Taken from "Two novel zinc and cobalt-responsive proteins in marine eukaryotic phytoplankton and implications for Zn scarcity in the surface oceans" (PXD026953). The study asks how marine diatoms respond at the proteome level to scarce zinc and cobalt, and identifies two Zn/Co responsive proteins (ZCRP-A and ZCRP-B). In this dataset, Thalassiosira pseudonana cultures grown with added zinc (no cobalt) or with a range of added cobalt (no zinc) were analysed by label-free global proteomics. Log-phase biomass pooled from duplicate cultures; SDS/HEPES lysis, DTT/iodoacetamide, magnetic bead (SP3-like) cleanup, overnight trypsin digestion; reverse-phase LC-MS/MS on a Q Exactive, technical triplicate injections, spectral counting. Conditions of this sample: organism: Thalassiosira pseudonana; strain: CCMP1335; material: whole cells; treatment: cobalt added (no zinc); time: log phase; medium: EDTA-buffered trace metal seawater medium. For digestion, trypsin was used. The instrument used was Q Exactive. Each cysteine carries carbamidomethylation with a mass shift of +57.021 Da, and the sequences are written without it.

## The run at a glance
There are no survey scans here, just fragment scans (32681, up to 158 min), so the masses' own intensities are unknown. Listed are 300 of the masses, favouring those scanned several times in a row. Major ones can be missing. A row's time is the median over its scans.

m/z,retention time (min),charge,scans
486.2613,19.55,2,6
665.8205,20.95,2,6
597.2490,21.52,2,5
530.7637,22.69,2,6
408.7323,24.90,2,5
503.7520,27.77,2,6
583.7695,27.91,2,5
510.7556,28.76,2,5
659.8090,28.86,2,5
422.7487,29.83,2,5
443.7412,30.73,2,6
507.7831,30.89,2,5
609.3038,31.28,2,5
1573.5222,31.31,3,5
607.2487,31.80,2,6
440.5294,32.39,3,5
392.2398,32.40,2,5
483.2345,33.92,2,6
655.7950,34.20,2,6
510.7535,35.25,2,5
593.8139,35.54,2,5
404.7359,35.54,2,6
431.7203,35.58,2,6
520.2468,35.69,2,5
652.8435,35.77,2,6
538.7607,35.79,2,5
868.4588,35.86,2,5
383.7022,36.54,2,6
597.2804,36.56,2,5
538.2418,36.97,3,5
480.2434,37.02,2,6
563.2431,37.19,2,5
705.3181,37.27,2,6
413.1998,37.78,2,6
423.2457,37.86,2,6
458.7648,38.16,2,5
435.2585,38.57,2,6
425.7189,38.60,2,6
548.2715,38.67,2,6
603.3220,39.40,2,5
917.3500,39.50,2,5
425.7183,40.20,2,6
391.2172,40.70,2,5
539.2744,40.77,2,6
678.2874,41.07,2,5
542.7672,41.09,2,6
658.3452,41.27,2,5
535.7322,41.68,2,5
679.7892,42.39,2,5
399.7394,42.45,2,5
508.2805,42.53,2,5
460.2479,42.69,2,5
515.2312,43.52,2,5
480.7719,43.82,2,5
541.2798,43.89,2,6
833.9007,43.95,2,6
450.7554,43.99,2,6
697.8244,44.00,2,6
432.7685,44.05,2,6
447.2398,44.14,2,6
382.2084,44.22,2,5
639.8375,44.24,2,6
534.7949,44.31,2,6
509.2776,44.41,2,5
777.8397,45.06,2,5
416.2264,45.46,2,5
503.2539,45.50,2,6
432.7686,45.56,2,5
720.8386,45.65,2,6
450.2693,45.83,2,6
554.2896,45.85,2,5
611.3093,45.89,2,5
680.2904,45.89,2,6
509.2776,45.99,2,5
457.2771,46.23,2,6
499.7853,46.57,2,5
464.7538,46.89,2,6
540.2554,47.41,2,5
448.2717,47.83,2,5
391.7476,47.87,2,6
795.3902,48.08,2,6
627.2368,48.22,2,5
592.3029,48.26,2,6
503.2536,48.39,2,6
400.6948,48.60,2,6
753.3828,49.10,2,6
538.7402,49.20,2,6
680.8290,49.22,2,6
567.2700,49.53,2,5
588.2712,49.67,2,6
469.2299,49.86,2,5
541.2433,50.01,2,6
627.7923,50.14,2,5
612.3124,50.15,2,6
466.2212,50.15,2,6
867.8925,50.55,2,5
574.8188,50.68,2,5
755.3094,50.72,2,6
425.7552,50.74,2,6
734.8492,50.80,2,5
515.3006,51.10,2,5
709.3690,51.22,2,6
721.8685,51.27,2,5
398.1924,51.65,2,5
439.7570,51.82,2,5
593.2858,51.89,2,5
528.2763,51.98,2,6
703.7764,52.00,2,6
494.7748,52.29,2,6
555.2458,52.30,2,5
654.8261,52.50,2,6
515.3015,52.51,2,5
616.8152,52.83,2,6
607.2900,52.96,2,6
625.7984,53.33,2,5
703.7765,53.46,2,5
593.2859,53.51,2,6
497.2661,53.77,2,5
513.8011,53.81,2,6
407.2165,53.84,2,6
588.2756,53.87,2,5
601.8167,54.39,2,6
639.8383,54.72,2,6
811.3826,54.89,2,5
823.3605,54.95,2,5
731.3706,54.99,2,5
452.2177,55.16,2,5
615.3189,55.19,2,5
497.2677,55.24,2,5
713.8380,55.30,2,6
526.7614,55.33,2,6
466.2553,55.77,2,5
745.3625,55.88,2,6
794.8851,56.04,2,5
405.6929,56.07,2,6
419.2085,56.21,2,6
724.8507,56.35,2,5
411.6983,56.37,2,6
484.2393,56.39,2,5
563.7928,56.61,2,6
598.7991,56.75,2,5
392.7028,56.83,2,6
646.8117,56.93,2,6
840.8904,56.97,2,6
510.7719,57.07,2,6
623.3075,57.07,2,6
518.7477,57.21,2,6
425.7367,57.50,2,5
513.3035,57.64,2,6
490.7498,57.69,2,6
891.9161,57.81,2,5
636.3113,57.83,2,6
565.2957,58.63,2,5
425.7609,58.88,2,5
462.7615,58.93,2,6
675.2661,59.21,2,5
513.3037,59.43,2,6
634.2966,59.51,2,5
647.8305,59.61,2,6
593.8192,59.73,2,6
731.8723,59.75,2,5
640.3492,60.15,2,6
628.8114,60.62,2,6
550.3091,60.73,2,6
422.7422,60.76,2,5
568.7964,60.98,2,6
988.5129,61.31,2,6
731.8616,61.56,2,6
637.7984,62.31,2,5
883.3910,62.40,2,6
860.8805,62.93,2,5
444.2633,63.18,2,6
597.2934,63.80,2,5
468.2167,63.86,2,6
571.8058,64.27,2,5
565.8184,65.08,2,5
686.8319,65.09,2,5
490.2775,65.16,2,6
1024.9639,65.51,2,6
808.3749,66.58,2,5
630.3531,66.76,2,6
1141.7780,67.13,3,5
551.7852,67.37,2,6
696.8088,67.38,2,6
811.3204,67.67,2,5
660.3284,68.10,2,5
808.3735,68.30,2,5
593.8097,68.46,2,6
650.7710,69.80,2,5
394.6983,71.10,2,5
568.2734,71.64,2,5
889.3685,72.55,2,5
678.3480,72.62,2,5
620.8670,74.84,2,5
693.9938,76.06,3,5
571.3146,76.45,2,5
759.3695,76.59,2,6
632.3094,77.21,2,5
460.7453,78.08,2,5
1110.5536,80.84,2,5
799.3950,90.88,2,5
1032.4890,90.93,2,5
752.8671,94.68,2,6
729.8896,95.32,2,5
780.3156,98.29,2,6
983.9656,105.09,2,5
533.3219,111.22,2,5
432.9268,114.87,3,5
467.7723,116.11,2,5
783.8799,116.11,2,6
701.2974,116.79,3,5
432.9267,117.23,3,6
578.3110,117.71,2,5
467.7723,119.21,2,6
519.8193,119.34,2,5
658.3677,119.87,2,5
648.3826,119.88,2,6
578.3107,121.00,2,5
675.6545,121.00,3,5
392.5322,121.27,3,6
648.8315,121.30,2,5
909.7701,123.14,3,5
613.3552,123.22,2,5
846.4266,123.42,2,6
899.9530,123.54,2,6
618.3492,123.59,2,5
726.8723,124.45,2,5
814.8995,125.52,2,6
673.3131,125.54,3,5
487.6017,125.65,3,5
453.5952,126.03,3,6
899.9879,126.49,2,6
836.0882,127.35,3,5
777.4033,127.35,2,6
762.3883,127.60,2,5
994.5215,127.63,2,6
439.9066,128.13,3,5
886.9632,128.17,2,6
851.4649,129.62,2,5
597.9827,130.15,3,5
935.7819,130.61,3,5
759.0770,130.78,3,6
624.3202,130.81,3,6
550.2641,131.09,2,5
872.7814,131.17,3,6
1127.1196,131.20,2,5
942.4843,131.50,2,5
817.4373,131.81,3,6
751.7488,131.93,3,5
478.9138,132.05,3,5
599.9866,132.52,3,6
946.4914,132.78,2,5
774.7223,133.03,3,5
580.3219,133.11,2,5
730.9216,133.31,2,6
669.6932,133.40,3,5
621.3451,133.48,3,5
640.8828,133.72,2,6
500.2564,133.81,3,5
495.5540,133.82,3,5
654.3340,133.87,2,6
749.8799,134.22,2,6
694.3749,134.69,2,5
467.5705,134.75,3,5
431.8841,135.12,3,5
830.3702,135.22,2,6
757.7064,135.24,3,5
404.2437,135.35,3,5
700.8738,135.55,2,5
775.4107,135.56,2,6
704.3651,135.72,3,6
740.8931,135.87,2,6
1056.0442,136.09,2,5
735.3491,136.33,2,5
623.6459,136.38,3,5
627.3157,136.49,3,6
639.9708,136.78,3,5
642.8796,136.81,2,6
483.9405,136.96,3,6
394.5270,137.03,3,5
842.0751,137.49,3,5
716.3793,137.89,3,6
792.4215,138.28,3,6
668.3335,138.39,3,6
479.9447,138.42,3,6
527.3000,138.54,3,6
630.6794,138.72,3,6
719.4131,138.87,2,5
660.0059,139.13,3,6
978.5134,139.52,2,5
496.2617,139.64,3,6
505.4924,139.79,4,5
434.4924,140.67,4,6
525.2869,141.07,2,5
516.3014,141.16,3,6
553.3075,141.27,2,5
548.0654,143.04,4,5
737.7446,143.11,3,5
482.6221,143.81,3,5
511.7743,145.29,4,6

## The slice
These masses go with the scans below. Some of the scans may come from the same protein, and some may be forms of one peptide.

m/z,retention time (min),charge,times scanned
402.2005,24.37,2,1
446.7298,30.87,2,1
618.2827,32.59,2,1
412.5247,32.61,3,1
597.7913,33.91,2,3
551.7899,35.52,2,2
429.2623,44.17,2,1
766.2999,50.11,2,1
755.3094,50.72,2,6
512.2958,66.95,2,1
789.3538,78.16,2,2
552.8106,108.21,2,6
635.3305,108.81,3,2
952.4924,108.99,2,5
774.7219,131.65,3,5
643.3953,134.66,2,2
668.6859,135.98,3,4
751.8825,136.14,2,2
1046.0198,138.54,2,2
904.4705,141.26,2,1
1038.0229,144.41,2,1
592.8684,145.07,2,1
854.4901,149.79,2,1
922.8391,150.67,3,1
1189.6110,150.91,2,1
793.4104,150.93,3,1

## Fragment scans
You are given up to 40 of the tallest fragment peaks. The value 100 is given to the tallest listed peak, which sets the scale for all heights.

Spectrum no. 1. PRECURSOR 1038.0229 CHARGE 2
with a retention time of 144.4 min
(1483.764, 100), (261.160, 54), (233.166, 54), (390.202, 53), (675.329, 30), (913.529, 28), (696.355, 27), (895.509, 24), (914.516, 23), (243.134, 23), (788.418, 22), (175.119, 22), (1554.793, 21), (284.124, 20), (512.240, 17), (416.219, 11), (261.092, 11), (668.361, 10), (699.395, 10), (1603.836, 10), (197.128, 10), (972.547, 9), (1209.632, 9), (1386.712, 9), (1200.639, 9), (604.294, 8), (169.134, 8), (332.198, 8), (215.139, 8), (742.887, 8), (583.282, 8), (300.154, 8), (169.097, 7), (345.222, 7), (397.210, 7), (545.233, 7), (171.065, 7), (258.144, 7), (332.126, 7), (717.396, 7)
Assignments: 604.294 is y5+, 675.329 is y6+ +A, 788.418 is y7+ +I, 972.547 is y9+ +AL, 1200.639 is y11+ +LD, 1386.712 is y13+ +AD, 1483.764 is y14+ +P, 1554.793 is y15+ +A, 261.160 is b2+ +FL, 390.202 is b3+ +E, 258.144 is y2-NH3+, 233.166 is a2+, 169.097 is int. AP, 215.139 is int. LE-CO, 243.134 is int. LE, 261.092 is int. EM, 284.124 is int. PAD, 300.154 is int. ADL, 332.126 is int. EMA, 397.210 is int. PADL
Top hit: FLEMAPADLDALIAAEEQK, very high
From: Thioredoxin domain-containing protein (THAPSDRAFT_28842, B8C4S9, Thalassiosira pseudonana)

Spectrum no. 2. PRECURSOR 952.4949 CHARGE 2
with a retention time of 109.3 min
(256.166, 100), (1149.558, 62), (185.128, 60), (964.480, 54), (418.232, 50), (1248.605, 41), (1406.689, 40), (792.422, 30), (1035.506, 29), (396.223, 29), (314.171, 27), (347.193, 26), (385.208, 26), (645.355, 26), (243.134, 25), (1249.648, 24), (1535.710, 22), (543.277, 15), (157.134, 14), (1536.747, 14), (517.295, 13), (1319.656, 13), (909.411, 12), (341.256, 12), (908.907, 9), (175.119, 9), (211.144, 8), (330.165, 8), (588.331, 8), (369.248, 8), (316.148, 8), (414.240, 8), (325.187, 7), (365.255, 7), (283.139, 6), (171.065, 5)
Assignments: 347.193 is y3+ +AEK, 418.232 is y4+ +A, 517.295 is y5+ +V, 588.331 is y6+ +A, 645.355 is y7+ +G, 792.422 is y8+ +F, 964.480 is y10+ +GD, 1035.506 is y11+ +A, 1149.558 is y12+ +N, 1248.605 is y13+ +V, 1319.656 is y14+ +A, 1406.689 is y15+ +S, 1535.710 is y16+ +E, 185.128 is b2+ +IA, 256.166 is b3+ +A, 369.248 is b4+ +L, 330.165 is y3-NH3+, 157.134 is a2+, 341.256 is a4+, 243.134 is int. LE, 314.171 is int. ALE, 385.208 is int. AALE
Top hit: IAALESAVNAGDFGAVAAEK, very high
From: Photosystem II Psb31 protein domain-containing protein (THAPSDRAFT_24769, B8CC14, Thalassiosira pseudonana)

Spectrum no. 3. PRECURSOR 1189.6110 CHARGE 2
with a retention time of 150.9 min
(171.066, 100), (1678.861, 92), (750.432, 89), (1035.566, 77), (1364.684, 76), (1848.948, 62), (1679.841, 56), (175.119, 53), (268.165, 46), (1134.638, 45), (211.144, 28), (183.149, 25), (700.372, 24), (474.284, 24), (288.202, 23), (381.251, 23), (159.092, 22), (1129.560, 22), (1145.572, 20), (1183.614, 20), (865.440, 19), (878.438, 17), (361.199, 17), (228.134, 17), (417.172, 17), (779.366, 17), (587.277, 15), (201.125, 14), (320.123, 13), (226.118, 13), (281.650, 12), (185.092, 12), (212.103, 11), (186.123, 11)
Assignments: 175.119 is y1+ +R, 288.202 is y2+ +L, 474.284 is y3+ +W, 750.432 is y5+ +LY, 865.440 is y6+ +D, 1035.566 is y8+ +GI, 1134.638 is y9+ +V, 1364.684 is y11+ +DD, 1678.861 is y14+ +SNI, 1848.948 is y16+ +GL, 320.123 is b3+ +GFD, 417.172 is b4+ +P, 587.277 is b6+ +LG, 700.372 is b7+ +L, 1129.560 is b11+, 183.149 is int. PL-CO, 201.125 is int. LS, 211.144 is int. PL, 228.134 is int. NI, 268.165 is int. PLG, 381.251 is int. PLGL, 159.092 is W immonium
Top hit: GFDPLGLSNIDDVGIDLYWLR, very high
From: Fucoxanthin chl a/c light-harvesting protein (Lhcr7, B8BYV4, Thalassiosira pseudonana)

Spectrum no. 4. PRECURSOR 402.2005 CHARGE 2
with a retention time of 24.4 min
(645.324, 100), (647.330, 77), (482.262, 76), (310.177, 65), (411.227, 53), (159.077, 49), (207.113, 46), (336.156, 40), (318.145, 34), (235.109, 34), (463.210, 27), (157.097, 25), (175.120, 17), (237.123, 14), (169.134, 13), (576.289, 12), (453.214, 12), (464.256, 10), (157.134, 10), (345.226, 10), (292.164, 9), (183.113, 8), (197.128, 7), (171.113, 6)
Assignments: 310.177 is y2+ +YK, 411.227 is y3+ +T, 482.262 is y4+ +A, 645.324 is y5+ +Y, 159.077 is b2+ +SA, 292.164 is y2-H2O+, 464.256 is y4-H2O+, 207.113 is int. AY-CO, 235.109 is int. AY, 318.145 is int. YAT-H2O, 336.156 is int. YAT
Top hit: SAYATYK, moderate
From: Photosystem II Psb31 protein domain-containing protein (THAPSDRAFT_24769, B8CC14, Thalassiosira pseudonana), if the peptide is right

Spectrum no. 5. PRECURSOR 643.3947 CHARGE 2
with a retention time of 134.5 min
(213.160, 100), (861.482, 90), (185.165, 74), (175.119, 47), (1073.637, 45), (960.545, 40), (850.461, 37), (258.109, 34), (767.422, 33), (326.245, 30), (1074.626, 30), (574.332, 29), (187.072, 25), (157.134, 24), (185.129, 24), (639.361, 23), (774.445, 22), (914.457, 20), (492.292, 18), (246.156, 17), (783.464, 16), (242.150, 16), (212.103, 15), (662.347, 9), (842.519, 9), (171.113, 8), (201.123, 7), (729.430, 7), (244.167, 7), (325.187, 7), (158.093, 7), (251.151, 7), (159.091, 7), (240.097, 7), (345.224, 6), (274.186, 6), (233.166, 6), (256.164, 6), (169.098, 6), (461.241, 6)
Assignments: 175.119 is y1+ +R, 246.156 is y2+ +A, 461.241 is y4+ +TN, 574.332 is y5+ +L, 774.445 is y7+ +SI, 861.482 is y8+ +S, 960.545 is y9+ +V, 1073.637 is y10+ +L, 213.160 is b2+ +IV, 326.245 is b3+ +L, 158.093 is y1-NH3+, 185.165 is a2+, 201.123 is int. SI
Top hit: IVLVSSILTNAR, very high
From: NAD(P)-binding domain-containing protein (THAPSDRAFT_25787, B8CFY7, Thalassiosira pseudonana)

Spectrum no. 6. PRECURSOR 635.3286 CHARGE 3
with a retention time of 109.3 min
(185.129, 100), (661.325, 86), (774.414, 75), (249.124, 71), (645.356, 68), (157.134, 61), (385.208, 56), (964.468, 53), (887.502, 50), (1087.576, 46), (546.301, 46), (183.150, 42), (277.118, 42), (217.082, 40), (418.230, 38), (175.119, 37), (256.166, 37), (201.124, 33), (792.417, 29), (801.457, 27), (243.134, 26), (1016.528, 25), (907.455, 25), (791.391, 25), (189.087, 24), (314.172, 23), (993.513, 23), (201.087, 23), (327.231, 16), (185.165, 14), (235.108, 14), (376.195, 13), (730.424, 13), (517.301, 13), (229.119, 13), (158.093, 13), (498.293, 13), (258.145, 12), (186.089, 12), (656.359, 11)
The same neutral mass as scan 2, in a different charge state and at about the same time. Shared peaks include that scan's b2+, b3+, y4+, y5+, y7+, y8+ and y10+.
Assignments: 418.230 is y4+, 517.301 is y5+ +V, 645.356 is y7+ +GA, 792.417 is y8+ +F, 907.455 is y9+ +D, 964.468 is y10+ +G, 185.129 is b2+ +IA, 256.166 is b3+ +A, 498.293 is b5+ +LE, 656.359 is b7+ +SA, 258.145 is y2-H2O+, 774.414 is y8-H2O+, 157.134 is a2+, 158.093 is int. NA-CO, 186.089 is int. NA, 189.087 is int. ES-CO, 201.087 is int. AE, 217.082 is int. ES, 243.134 is int. LE, 314.172 is int. ALE, 385.208 is int. AALE
Top hit: IAALESAVNAGDFGAVAAEK, very high
From: Photosystem II Psb31 protein domain-containing protein (THAPSDRAFT_24769, B8CC14, Thalassiosira pseudonana)

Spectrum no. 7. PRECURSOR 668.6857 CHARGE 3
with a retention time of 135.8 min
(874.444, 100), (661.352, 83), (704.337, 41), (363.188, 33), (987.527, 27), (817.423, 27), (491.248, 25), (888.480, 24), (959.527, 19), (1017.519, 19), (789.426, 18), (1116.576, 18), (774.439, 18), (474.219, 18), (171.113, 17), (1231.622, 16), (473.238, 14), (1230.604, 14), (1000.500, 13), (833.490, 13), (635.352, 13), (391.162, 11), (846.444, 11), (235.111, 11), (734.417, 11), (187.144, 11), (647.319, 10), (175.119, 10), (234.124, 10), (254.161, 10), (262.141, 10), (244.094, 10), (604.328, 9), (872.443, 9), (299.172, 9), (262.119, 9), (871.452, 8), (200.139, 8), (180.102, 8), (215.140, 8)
Assignments: 262.141 is y2+ +DK, 363.188 is y3+ +T, 491.248 is y4+ +Q, 604.328 is y5+ +I, 661.352 is y6+ +G, 774.439 is y7+ +L, 888.480 is y8+ +N, 1017.519 is y9+ +E, 254.161 is b2+ +RP, 647.319 is b5+ +YTE, 704.337 is b6+ +G, 817.423 is b7+ +L, 874.444 is b8+ +G, 987.527 is b9+ +L, 1116.576 is b10+ +E, 1230.604 is b11+ +N, 473.238 is y4-H2O+, 474.219 is y4-NH3+, 871.452 is y8-NH3+, 1000.500 is y9-NH3+, 789.426 is a7+, 846.444 is a8+, 959.527 is a9+, 171.113 is int. GL, 244.094 is int. EN, 299.172 is int. GIQ
Top hit: RPYTEGLGLENLGIQTDK, very high
From: Dihydrolipoyl dehydrogenase (LPD, B8LBI2, Thalassiosira pseudonana)

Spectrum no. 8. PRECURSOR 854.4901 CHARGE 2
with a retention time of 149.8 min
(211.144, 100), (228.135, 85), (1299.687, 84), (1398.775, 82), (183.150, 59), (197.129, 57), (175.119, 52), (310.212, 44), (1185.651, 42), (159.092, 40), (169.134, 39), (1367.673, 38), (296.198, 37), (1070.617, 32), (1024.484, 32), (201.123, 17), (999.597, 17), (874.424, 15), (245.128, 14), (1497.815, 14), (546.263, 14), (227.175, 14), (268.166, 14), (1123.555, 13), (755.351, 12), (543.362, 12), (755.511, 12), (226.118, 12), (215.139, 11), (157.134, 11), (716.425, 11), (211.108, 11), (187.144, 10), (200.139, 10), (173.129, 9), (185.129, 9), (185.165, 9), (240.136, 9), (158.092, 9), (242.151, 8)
Assignments: 175.119 is y1+ +R, 543.362 is y5+, 755.511 is y7+ +LV, 999.597 is y9+ +DE, 1070.617 is y10+ +A, 1185.651 is y11+ +D, 1299.687 is y12+ +N, 1398.775 is y13+ +V, 1497.815 is y14+ +V, 211.144 is b2+ +LP, 310.212 is b3+ +V, 158.092 is y1-NH3+, 183.150 is a2+, 157.134 is int. AL-CO, 169.134 is int. PV-CO, 185.129 is int. AL, 197.129 is int. PV, 227.175 is int. LI, 296.198 is int. PVV
Top hit: LPVVNDADELVALIAR, very high
From: Inosine-5'-monophosphate dehydrogenase (THAPSDRAFT_268688, B8BZC2, Thalassiosira pseudonana)

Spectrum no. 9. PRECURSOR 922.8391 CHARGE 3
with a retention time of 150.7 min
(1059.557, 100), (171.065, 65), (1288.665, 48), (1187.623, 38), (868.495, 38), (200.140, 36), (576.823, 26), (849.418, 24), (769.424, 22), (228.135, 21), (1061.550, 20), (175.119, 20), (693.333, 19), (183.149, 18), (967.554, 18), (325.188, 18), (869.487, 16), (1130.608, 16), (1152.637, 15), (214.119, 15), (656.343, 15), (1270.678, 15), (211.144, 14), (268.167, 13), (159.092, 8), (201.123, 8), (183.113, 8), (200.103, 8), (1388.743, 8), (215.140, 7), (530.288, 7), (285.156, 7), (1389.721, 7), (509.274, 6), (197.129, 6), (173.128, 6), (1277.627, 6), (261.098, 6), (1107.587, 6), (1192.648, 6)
Assignments: 175.119 is y1+ +R, 693.333 is y5+, 849.418 is y7+ +GV, 1059.557 is y9+ +PL, 530.288 is y9++, 1130.608 is y10+ +A, 1187.623 is y11+ +G, 1288.665 is y12+ +T, 228.135 is b2+ +NL, 325.188 is b3+ +P, 200.140 is a2+, 173.128 is int. VT-CO, 183.113 is int. VT-H2O, 183.149 is int. LP-CO, 201.123 is int. VT, 211.144 is int. LP, 214.119 is int. VN, 268.167 is int. PLG, 285.156 is int. VNA, 509.274 is int. PPGSGI
Top hit: NLPPGSGIFIVVNAVTGAPLGVFQENR, high
From: Ornithine cyclodeaminase (THAPSDRAFT_260953, B8BQZ0, Thalassiosira pseudonana)

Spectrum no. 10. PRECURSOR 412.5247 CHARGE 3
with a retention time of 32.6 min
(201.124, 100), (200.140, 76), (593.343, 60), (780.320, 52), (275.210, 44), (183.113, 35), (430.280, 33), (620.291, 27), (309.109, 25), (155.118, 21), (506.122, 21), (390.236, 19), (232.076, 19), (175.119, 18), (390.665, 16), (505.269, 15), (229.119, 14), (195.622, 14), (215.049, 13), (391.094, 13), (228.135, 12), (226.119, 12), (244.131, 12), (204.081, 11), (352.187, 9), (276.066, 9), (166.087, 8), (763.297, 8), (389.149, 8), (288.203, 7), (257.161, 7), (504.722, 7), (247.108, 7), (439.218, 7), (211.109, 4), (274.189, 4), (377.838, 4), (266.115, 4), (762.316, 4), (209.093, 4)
Assignments: 275.210 is y2+ +KK, 390.236 is y3+ +D, 195.622 is y3++, 505.269 is y4+ +D, 620.291 is y5+ +D, 780.320 is y6+ +C, 390.665 is y6++, 504.722 is y8++ +DL, 228.135 is b2+ +NI, 244.131 is y4-H2O++, 762.316 is y6-H2O+, 763.297 is y6-NH3+, 211.109 is b2-NH3+, 439.218 is b4-NH3+, 200.140 is a2+, 201.124 is int. ID-CO, 229.119 is int. ID, 276.066 is int. CD, 389.149 is int. DLC, 391.094 is int. CDD, 506.122 is int. CDDD
Top hit: NIDLCDDDKK, very high
From: Thioredoxin domain-containing protein (THAPSDRAFT_28842, B8C4S9, Thalassiosira pseudonana)

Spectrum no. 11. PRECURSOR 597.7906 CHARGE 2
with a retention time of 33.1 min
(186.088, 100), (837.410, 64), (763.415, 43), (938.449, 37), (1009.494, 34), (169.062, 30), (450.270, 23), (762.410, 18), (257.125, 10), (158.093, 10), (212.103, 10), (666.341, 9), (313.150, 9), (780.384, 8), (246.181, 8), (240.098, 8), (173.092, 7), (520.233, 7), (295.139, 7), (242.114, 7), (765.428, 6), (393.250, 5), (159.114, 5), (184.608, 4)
Assignments: 246.181 is y2+ +VK, 393.250 is y3+ +F, 450.270 is y4+ +G, 666.341 is y6+ +SE, 780.384 is y7+ +N, 837.410 is y8+ +G, 938.449 is y9+ +T, 1009.494 is y10+ +A, 186.088 is b2+ +AN, 257.125 is b3+ +A, 169.062 is b2-NH3+, 240.098 is b3-NH3+, 158.093 is a2+, 173.092 is int. AT
Top hit: ANATGNSEGFVK, very high
From: Dihydrolipoyl dehydrogenase (LPD, B8LBI2, Thalassiosira pseudonana)

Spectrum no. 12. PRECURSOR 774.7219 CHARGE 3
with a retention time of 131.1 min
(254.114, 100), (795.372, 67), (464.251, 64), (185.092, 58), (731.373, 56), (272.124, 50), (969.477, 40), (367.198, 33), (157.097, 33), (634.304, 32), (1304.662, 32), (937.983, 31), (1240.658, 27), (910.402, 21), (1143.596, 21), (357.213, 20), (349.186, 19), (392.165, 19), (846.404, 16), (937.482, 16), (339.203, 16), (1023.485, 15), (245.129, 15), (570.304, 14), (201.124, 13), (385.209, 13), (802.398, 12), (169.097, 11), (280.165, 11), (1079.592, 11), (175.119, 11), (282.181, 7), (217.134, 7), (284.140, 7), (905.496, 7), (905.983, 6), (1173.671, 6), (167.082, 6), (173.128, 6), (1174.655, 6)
Assignments: 367.198 is y3+ +GYK, 464.251 is y4+ +P, 795.372 is y7+ +PSM[Oxidation], 910.402 is y8+ +D, 1023.485 is y9+ +L, 1304.662 is y12+ +PAL, 969.477 is y17++, 185.092 is b2+ +SP, 272.124 is b3+ +S, 385.209 is b4+ +L, 349.186 is y3-H2O+, 731.373 is y7-CH4SO+, 846.404 is y8-CH4SO+, 1240.658 is y12-CH4SO+, 937.482 is y17-CH4SO++, 167.082 is b2-H2O+, 254.114 is b3-H2O+, 157.097 is a2+, 357.213 is a4+, 169.097 is int. PA, 173.128 is int. SL-CO, 201.124 is int. SL, 217.134 is int. PF-CO, 245.129 is int. PF, 282.181 is int. PAL, 392.165 is int. PFM[Oxidation], 634.304 is int. PFM[Oxidation]NK, 937.983 is y17-CH4SO++ isotope
Top hit: SPSLPFM[Oxidation]NKPALLDPSM[Oxidation]PGYK, high
From: Fucoxanthin chl a/c light-harvesting protein (Lhcr7, B8BYV4, Thalassiosira pseudonana)

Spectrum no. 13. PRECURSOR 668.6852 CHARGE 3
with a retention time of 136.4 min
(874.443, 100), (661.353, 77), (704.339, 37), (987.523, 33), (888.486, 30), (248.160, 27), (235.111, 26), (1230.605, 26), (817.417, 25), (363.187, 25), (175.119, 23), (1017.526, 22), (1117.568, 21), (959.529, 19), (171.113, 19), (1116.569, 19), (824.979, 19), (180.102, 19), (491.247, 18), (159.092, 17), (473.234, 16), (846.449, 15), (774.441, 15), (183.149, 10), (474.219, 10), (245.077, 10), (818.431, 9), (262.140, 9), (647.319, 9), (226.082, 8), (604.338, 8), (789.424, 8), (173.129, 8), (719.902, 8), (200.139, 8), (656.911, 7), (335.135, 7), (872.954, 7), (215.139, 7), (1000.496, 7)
Same precursor as scan 7. Recurring here: that scan's y2+, y3+, y4+, y5+, y6+, y7+, y8+ and y9+.
Assignments: 262.140 is y2+ +DK, 363.187 is y3+ +T, 491.247 is y4+ +Q, 604.338 is y5+ +I, 661.353 is y6+ +G, 774.441 is y7+ +L, 888.486 is y8+ +N, 1017.526 is y9+ +E, 647.319 is b5+, 704.339 is b6+ +G, 817.417 is b7+ +L, 874.443 is b8+ +G, 987.523 is b9+ +L, 1116.569 is b10+ +E, 1230.605 is b11+ +N, 473.234 is y4-H2O+, 474.219 is y4-NH3+, 1000.496 is y9-NH3+, 789.424 is a7+, 846.449 is a8+, 959.529 is a9+, 171.113 is int. GL, 1117.568 is b10+ isotope
Top hit: RPYTEGLGLENLGIQTDK, very high
From: Dihydrolipoyl dehydrogenase (LPD, B8LBI2, Thalassiosira pseudonana)

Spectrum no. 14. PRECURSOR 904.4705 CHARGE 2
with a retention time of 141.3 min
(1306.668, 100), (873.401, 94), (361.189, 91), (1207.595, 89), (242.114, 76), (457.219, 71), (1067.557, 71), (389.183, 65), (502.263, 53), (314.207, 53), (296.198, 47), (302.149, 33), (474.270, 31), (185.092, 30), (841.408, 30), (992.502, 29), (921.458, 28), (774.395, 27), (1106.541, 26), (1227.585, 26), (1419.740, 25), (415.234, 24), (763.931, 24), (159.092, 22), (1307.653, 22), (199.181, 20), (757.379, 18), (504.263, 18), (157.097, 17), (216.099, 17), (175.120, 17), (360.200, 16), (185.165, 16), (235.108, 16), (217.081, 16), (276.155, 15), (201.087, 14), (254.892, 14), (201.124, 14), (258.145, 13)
Assignments: 276.155 is y2+ +EK, 504.263 is y4+ +LD, 774.395 is y7+ +GNV, 921.458 is y8+ +F, 992.502 is y9+ +A, 1106.541 is y10+ +N, 1207.595 is y11+ +T, 1306.668 is y12+ +V, 1419.740 is y13+ +I, 185.092 is b2+ +SP, 242.114 is b3+ +G, 389.183 is b4+ +F, 502.263 is b5+ +I, 258.145 is y2-H2O+, 757.379 is y7-NH3+, 157.097 is a2+, 361.189 is a4+, 474.270 is a5+, 201.124 is int. VT, 216.099 is int. TN, 296.198 is int. IVT-H2O, 302.149 is int. PGF, 314.207 is int. IVT, 415.234 is int. PGFI
Top hit: SPGFIVTNAFGNVLDEK, very high
From: NAD(P)-binding domain-containing protein (THAPSDRAFT_25787, B8CFY7, Thalassiosira pseudonana)

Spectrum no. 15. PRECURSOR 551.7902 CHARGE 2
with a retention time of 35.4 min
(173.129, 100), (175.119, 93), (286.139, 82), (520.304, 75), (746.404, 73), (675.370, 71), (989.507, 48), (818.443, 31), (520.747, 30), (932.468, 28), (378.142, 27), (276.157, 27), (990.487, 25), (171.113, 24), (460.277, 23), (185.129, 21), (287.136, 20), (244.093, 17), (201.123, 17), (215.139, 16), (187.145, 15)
Assignments: 276.157 is y2+ +EK, 460.277 is y4+ +AI, 675.370 is y6+ +SQ, 746.404 is y7+ +A, 932.468 is y9+ +DA, 171.113 is b2+ +LG, 286.139 is b3+ +D, 185.129 is int. AI, 244.093 is int. GDA, 287.136 is int. ASQ
Top hit: LGDAASQAIEK, very high
From: Uncharacterized protein (THAPSDRAFT_5322, B8C2L1, Thalassiosira pseudonana)

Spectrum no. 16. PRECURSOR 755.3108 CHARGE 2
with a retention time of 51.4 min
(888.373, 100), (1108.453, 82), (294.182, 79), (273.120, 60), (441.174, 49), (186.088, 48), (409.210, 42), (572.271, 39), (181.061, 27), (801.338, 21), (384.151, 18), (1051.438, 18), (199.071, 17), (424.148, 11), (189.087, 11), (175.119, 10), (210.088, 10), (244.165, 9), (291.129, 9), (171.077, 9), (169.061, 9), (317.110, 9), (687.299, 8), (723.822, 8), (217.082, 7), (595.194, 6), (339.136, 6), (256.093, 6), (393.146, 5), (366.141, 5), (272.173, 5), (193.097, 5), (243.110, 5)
Assignments: 294.182 is y2+ +FK, 409.210 is y3+ +D, 572.271 is y4+ +Y, 687.299 is y5+ +D, 801.338 is y6+ +N, 888.373 is y7+ +S, 1051.438 is y8+ +Y, 1108.453 is y9+ +G, 217.082 is b2+ +ES, 199.071 is b2-H2O+, 256.093 is b3-H2O+, 384.151 is b4-H2O+, 441.174 is b5-H2O+, 189.087 is a2+, 186.088 is int. GQ, 243.110 is int. GQG, 273.120 is int. SGQ, 317.110 is int. SND
Top hit: ESGQGYSNDYDFK, very high
From: Photosystem II Psb31 protein domain-containing protein (THAPSDRAFT_24769, B8CC14, Thalassiosira pseudonana)

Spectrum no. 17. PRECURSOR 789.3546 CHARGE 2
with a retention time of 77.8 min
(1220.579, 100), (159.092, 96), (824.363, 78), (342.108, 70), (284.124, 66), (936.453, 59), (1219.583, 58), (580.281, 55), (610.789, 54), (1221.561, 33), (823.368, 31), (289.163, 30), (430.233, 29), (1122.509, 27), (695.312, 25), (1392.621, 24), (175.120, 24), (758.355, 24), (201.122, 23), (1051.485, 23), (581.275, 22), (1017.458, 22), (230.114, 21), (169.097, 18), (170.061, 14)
Assignments: 175.120 is y1+ +R, 289.163 is y3+ +GG, 580.281 is y5+ +YQ, 695.312 is y6+ +D, 823.368 is y7+ +Q, 936.453 is y8+ +L, 1051.485 is y9+ +D, 1122.509 is y10+ +A, 1219.583 is y11+ +P, 169.097 is int. PA, 284.124 is int. DPA, 159.092 is W immonium
Top hit: WGDPADLQDYQGGR, very high
From: Thioredoxin domain-containing protein (THAPSDRAFT_28842, B8C4S9, Thalassiosira pseudonana)

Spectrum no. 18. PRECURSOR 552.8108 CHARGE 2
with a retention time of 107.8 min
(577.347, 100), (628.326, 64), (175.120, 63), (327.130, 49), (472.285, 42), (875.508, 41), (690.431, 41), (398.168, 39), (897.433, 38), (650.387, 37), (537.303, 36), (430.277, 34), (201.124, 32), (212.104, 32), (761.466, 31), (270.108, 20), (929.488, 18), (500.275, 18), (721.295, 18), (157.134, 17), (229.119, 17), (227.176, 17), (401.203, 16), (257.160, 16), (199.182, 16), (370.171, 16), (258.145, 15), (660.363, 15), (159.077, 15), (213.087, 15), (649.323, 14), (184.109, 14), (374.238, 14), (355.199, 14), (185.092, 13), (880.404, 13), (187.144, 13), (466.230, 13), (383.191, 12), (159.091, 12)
Assignments: 175.120 is y1+ +R, 430.277 is y4+ +AAI, 577.347 is y5+ +F, 690.431 is y6+ +I, 761.466 is y7+ +A, 875.508 is y8+ +N, 212.104 is b2-H2O+, 213.087 is b2-NH3+, 327.130 is b3-NH3+, 398.168 is b4-NH3+
Top hit: QTNAIFAAIR, very high
From: Photosystem II Psb31 protein domain-containing protein (THAPSDRAFT_24769, B8CC14, Thalassiosira pseudonana)

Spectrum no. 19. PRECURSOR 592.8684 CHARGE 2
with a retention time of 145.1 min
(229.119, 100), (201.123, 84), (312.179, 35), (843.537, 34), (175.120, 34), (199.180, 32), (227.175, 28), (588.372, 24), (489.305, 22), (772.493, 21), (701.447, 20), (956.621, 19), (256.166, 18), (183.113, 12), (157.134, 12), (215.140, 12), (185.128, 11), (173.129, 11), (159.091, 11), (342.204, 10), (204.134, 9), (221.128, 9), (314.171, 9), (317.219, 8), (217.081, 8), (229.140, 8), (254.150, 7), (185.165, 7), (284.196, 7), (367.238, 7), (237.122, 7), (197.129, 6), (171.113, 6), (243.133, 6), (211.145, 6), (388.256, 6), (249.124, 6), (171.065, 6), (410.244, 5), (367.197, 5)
Assignments: 204.134 is y2+ +GK, 317.219 is y3+ +L, 388.256 is y4+ +A, 489.305 is y5+ +T, 588.372 is y6+ +V, 772.493 is y8+ +AL, 843.537 is y9+ +A, 956.621 is y10+ +L, 229.119 is b2+ +VE, 342.204 is b3+ +L, 201.123 is a2+, 157.134 is int. LA-CO, 171.113 is int. LG, 185.128 is int. LA, 215.140 is int. EL-CO, 243.133 is int. EL, 256.166 is int. LAA, 284.196 is int. ALV, 314.171 is int. ELA
Top hit: VELAALVTALGK, very high
From: Endoplasmic reticulum oxidoreductin 1 (THAPSDRAFT_22890, B8C3R5, Thalassiosira pseudonana)

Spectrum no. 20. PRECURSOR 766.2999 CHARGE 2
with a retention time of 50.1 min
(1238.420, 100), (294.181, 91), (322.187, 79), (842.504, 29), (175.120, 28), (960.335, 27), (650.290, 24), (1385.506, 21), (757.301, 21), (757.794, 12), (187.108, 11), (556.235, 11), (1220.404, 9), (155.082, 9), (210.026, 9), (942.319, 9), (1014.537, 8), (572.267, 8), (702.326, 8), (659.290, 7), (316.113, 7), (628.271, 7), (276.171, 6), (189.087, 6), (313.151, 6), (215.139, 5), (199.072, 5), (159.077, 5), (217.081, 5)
Assignments: 294.181 is y2+ +FK, 572.267 is y4+ +YD, 217.081 is b2+ +ES, 960.335 is b9+, 1238.420 is b11+ +YD, 1385.506 is b12+ +F, 276.171 is y2-H2O+, 199.072 is b2-H2O+, 942.319 is b9-H2O+, 1220.404 is b11-H2O+, 189.087 is a2+, 757.301 is precursor-H2O++, 757.794 is precursor-NH3++
Top hit: ESGQGYSNDYDFK with a sodium ion in place of a proton (+21.982 Da); the site is not settled, very low
From: Photosystem II Psb31 protein domain-containing protein (THAPSDRAFT_24769, B8CC14, Thalassiosira pseudonana), if the peptide is right

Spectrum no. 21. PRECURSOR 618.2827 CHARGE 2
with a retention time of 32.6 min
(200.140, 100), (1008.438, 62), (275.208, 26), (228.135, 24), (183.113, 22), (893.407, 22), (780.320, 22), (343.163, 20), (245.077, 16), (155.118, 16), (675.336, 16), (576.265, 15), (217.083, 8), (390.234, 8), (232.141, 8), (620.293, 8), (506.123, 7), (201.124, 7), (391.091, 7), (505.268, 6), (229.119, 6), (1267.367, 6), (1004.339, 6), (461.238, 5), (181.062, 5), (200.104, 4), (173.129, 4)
Same neutral mass as scan 10, in a different charge state and at about the same time. Recurring here: that scan's b2+, y2+, y3+, y4+, y5+ and y6+.
Assignments: 275.208 is y2+ +KK, 390.234 is y3+ +D, 505.268 is y4+ +D, 620.293 is y5+ +D, 780.320 is y6+ +C, 893.407 is y7+ +L, 1008.438 is y8+ +D, 228.135 is b2+ +NI, 343.163 is b3+ +D, 200.140 is a2+, 201.124 is int. ID-CO, 229.119 is int. ID, 391.091 is int. CDD, 506.123 is int. CDDD
Top hit: NIDLCDDDKK, very high
From: Thioredoxin domain-containing protein (THAPSDRAFT_28842, B8C4S9, Thalassiosira pseudonana)

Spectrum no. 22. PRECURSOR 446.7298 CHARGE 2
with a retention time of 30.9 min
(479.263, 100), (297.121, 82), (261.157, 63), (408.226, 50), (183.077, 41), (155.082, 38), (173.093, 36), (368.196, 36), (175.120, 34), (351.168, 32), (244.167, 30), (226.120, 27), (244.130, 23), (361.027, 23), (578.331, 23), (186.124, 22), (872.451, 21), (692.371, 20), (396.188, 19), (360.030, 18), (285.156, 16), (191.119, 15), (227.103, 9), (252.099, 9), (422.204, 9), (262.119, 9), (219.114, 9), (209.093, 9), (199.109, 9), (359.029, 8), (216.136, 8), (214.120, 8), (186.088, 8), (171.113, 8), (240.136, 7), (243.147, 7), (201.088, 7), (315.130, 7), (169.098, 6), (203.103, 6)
Assignments: 261.157 is y2+ +NK, 408.226 is y3+ +F, 479.263 is y4+ +A, 240.136 is y4++, 578.331 is y5+ +V, 692.371 is y6+ +N, 201.088 is b2+ +EA, 315.130 is b3+ +N, 243.147 is y2-H2O+, 244.130 is y2-NH3+, 183.077 is b2-H2O+, 297.121 is b3-H2O+, 396.188 is b4-H2O+, 173.093 is a2+, 171.113 is int. VA, 186.088 is int. AN, 186.124 is int. NV-CO, 191.119 is int. AF-CO, 214.120 is int. NV, 219.114 is int. AF, 262.119 is int. FN, 285.156 is int. ANV
Top hit: EANVAFNK, very high
From: Dihydrolipoyl dehydrogenase (LPD, B8LBI2, Thalassiosira pseudonana)

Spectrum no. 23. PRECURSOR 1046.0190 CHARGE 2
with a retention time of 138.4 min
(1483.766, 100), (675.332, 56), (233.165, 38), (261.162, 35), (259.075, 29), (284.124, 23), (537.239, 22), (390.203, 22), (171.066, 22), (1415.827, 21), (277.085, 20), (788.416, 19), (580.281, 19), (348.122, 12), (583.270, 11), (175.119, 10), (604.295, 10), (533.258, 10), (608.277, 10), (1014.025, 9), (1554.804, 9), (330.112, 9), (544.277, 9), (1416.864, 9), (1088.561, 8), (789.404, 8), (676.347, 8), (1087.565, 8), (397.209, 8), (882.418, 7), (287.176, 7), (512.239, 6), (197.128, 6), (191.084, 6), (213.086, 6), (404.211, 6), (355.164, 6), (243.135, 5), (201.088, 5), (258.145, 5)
Relative to scan 1, the neutral mass is about 15.99 Da heavier. The peaks in common include scan 1's b2+, b3+, y5+, y6+, y7+, y14+ and y15+.
Assignments: 404.211 is y3+ +EQK, 533.258 is y4+ +E, 604.295 is y5+ +A, 675.332 is y6+ +A, 788.416 is y7+ +I, 1087.565 is y10+ +DAL, 1483.766 is y14+, 1554.804 is y15+ +A, 261.162 is b2+ +FL, 390.203 is b3+ +E, 537.239 is b4+ +M[Oxidation], 608.277 is b5+ +A, 258.145 is y2-NH3+, 544.277 is b5-CH4SO+, 233.165 is a2+, 580.281 is a5+, 1014.025 is precursor-CH4SO++, 201.088 is int. AE, 243.135 is int. LE, 259.075 is int. EM[Oxidation]-H2O, 277.085 is int. EM[Oxidation], 284.124 is int. PAD, 330.112 is int. EM[Oxidation]A-H2O, 348.122 is int. EM[Oxidation]A, 355.164 is int. APAD, 397.209 is int. PADL, 512.239 is int. PADLD, 583.270 is int. PADLDA, 1088.561 is y10+ isotope
Top hit: FLEM[Oxidation]APADLDALIAAEEQK, very high
From: Thioredoxin domain-containing protein (THAPSDRAFT_28842, B8C4S9, Thalassiosira pseudonana)

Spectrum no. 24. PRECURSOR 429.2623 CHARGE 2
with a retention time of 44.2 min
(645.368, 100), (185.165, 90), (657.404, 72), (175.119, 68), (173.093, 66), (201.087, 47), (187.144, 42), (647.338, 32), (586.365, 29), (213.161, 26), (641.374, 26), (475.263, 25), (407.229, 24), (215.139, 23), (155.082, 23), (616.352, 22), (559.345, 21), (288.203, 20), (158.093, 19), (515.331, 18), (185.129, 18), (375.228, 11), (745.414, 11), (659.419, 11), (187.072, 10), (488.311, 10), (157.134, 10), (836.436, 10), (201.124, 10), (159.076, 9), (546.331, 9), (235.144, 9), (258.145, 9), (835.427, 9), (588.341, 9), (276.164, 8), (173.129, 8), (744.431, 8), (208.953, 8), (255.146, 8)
Assignments: 175.119 is y1+ +R, 475.263 is y4+ +VSN, 588.341 is y5+ +I, 645.368 is y6+ +G, 744.431 is y7+ +V, 213.161 is b2+ +LV, 158.093 is y1-NH3+, 185.165 is a2+
Top hit: LVGIVSNR, very high
From: Inosine-5'-monophosphate dehydrogenase (THAPSDRAFT_268688, B8BZC2, Thalassiosira pseudonana)

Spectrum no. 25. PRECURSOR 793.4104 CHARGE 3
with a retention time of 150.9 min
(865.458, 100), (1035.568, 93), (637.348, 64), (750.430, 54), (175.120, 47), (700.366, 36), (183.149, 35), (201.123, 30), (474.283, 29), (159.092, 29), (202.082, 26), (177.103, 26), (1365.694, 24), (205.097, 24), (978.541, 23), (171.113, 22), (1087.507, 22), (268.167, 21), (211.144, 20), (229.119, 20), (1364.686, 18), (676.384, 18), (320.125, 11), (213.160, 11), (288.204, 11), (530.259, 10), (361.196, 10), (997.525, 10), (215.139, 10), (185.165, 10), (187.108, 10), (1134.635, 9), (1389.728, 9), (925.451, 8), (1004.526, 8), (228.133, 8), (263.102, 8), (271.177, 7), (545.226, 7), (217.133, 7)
Same neutral mass as scan 3, at another charge and at about the same time. Recurring here: scan 3's y1+, y2+, y3+, y5+, y6+, y8+, y9+ and y11+.
Assignments: 175.120 is y1+ +R, 288.204 is y2+ +L, 474.283 is y3+ +W, 637.348 is y4+ +Y, 750.430 is y5+ +L, 865.458 is y6+ +D, 978.541 is y7+ +I, 1035.568 is y8+ +G, 1134.635 is y9+ +V, 1364.686 is y11+ +DD, 205.097 is b2+ +GF, 320.125 is b3+ +D, 530.259 is b5+ +PL, 700.366 is b7+ +GL, 271.177 is y2-NH3+, 177.103 is a2+, 171.113 is int. LG, 183.149 is int. PL-CO, 201.123 is int. LS, 202.082 is int. SN, 211.144 is int. PL, 228.133 is int. NI, 229.119 is int. ID, 263.102 is int. FD, 268.167 is int. PLG, 159.092 is W immonium, 1365.694 is y11+ isotope
Top hit: GFDPLGLSNIDDVGIDLYWLR, very high
From: Fucoxanthin chl a/c light-harvesting protein (Lhcr7, B8BYV4, Thalassiosira pseudonana)

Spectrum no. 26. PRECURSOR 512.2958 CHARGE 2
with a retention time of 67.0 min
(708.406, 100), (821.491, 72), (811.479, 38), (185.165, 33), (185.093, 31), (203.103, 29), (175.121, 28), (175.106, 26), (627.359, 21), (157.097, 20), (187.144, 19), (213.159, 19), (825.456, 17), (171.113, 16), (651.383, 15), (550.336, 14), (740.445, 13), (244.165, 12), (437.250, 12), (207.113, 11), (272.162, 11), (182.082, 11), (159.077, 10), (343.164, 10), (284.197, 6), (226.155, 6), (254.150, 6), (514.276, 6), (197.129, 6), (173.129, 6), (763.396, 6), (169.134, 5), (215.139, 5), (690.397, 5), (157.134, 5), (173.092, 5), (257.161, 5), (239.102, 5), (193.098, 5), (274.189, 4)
Assignments: 175.121 is y1+ +R, 274.189 is y2+ +V, 437.250 is y3+ +Y, 550.336 is y4+ +I, 651.383 is y5+ +T, 708.406 is y6+ +G, 821.491 is y7+ +L, 203.103 is b2+ +TT, 257.161 is y2-NH3+, 690.397 is y6-H2O+, 185.093 is b2-H2O+, 175.106 is a2+, 159.077 is int. GT, 171.113 is int. LG, 187.144 is int. TL-CO, 197.129 is int. TL-H2O, 215.139 is int. TL, 254.150 is int. TLG-H2O, 272.162 is int. TLG
Top hit: TTLGTIYVR, very high
From: Photosystem II Psb31 protein domain-containing protein (THAPSDRAFT_24769, B8CC14, Thalassiosira pseudonana)

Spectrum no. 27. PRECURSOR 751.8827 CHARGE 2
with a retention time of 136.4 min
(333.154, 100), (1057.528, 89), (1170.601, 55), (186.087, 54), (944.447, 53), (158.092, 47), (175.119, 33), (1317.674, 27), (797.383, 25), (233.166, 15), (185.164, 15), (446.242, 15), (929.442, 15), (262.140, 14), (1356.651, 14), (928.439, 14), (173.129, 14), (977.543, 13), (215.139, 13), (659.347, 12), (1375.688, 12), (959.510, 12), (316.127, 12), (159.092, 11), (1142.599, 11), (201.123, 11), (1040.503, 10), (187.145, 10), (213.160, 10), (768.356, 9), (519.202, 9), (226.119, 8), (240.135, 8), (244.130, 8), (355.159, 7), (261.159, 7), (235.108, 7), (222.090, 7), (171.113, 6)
Assignments: 355.159 is y3+ +AD[Cation:Na]K, 797.383 is y8+, 944.447 is y9+ +F, 1057.528 is y10+ +L, 1170.601 is y11+ +I, 1317.674 is y12+ +F, 659.347 is y12++, 186.087 is b2+ +NA, 333.154 is b3+ +F, 446.242 is b4+ +I, 1356.651 is b13+, 1040.503 is y10-NH3+, 316.127 is b3-NH3+, 158.092 is a2+, 233.166 is int. FI-CO, 261.159 is int. FI
Top hit: NAFILFNSGAIADK and a sodium ion in place of a proton (+21.982 Da), position not fixed by the fragments, high
From: Photosystem II Psb31 protein domain-containing protein (THAPSDRAFT_24769, B8CC14, Thalassiosira pseudonana)

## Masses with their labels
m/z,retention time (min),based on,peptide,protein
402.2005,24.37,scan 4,SAYATYK (uncertain),"Photosystem II Psb31 protein domain-containing protein (B8CC14), if the peptide is right"
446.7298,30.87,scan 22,EANVAFNK,LPD
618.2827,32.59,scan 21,NIDLCDDDKK,Thioredoxin domain-containing protein (B8C4S9)
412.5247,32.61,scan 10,NIDLCDDDKK,Thioredoxin domain-containing protein (B8C4S9)
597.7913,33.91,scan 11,ANATGNSEGFVK,LPD
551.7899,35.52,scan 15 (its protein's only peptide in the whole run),LGDAASQAIEK,Uncharacterized protein (B8C2L1) (rests on one peptide)
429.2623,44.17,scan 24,LVGIVSNR,Inosine-5'-monophosphate dehydrogenase (B8BZC2)
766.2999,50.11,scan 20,ESGQGYSNDYDFK with a sodium ion in place of a proton (+21.982 Da) (unlocalised) (only a guess),"Photosystem II Psb31 protein domain-containing protein (B8CC14), if the peptide is right"
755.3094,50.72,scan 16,ESGQGYSNDYDFK,Photosystem II Psb31 protein domain-containing protein (B8CC14)
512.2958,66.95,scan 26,TTLGTIYVR,Photosystem II Psb31 protein domain-containing protein (B8CC14)
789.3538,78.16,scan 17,WGDPADLQDYQGGR,Thioredoxin domain-containing protein (B8C4S9)
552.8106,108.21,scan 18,QTNAIFAAIR,Photosystem II Psb31 protein domain-containing protein (B8CC14)
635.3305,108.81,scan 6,IAALESAVNAGDFGAVAAEK,Photosystem II Psb31 protein domain-containing protein (B8CC14)
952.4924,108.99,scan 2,IAALESAVNAGDFGAVAAEK,Photosystem II Psb31 protein domain-containing protein (B8CC14)
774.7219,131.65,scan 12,SPSLPFM[Oxidation]NKPALLDPSM[Oxidation]PGYK,Lhcr7
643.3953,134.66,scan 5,IVLVSSILTNAR,NAD(P)-binding domain-containing protein (B8CFY7)
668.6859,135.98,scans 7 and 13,RPYTEGLGLENLGIQTDK,LPD
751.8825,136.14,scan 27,NAFILFNSGAIADK + a sodium ion in place of a proton (+21.982 Da) (site open),Photosystem II Psb31 protein domain-containing protein (B8CC14)
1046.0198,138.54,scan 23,FLEM[Oxidation]APADLDALIAAEEQK,Thioredoxin domain-containing protein (B8C4S9)
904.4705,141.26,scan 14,SPGFIVTNAFGNVLDEK,NAD(P)-binding domain-containing protein (B8CFY7)
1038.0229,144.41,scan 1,FLEMAPADLDALIAAEEQK,Thioredoxin domain-containing protein (B8C4S9)
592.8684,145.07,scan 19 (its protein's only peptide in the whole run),VELAALVTALGK,Endoplasmic reticulum oxidoreductin 1 (B8C3R5) (rests on one peptide)
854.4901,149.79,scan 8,LPVVNDADELVALIAR,Inosine-5'-monophosphate dehydrogenase (B8BZC2)
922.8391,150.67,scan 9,NLPPGSGIFIVVNAVTGAPLGVFQENR,Ornithine cyclodeaminase (B8BQZ0)
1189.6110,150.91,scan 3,GFDPLGLSNIDDVGIDLYWLR,Lhcr7
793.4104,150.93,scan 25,GFDPLGLSNIDDVGIDLYWLR,Lhcr7

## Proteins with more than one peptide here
- Scans 1, 10, 17, 21 and 23: 3 peptides of Thioredoxin domain-containing protein (THAPSDRAFT_28842, B8C4S9, Thalassiosira pseudonana). These scans cover residues 46-59, 80-89 and 95-113 of its 169 residues.
- Scans 2, 6, 16, 18, 26 and 27: 5 peptides of Photosystem II Psb31 protein domain-containing protein (THAPSDRAFT_24769, B8CC14, Thalassiosira pseudonana). These scans cover residues 74-107, 116-125, 153-165 and 168-176 of its 176 residues. Scans 4 and 20 may belong here too.
- Scans 3, 12 and 25: 2 peptides of Fucoxanthin chl a/c light-harvesting protein (Lhcr7, B8BYV4, Thalassiosira pseudonana). These scans cover residues 35-76 of its 214 residues.
- Scans 5 and 14: 2 peptides of NAD(P)-binding domain-containing protein (THAPSDRAFT_25787, B8CFY7, Thalassiosira pseudonana). These scans cover residues 208-219 and 226-242 of its 327 residues.
- Scans 7, 11, 13 and 22: 3 peptides of Dihydrolipoyl dehydrogenase (LPD, B8LBI2, Thalassiosira pseudonana). These scans cover residues 276-293, 371-378 and 391-402 of its 470 residues.
- Scans 8 and 24: 2 peptides of Inosine-5'-monophosphate dehydrogenase (THAPSDRAFT_268688, B8BZC2, Thalassiosira pseudonana). These scans cover residues 168-175 and 221-236 of its 528 residues.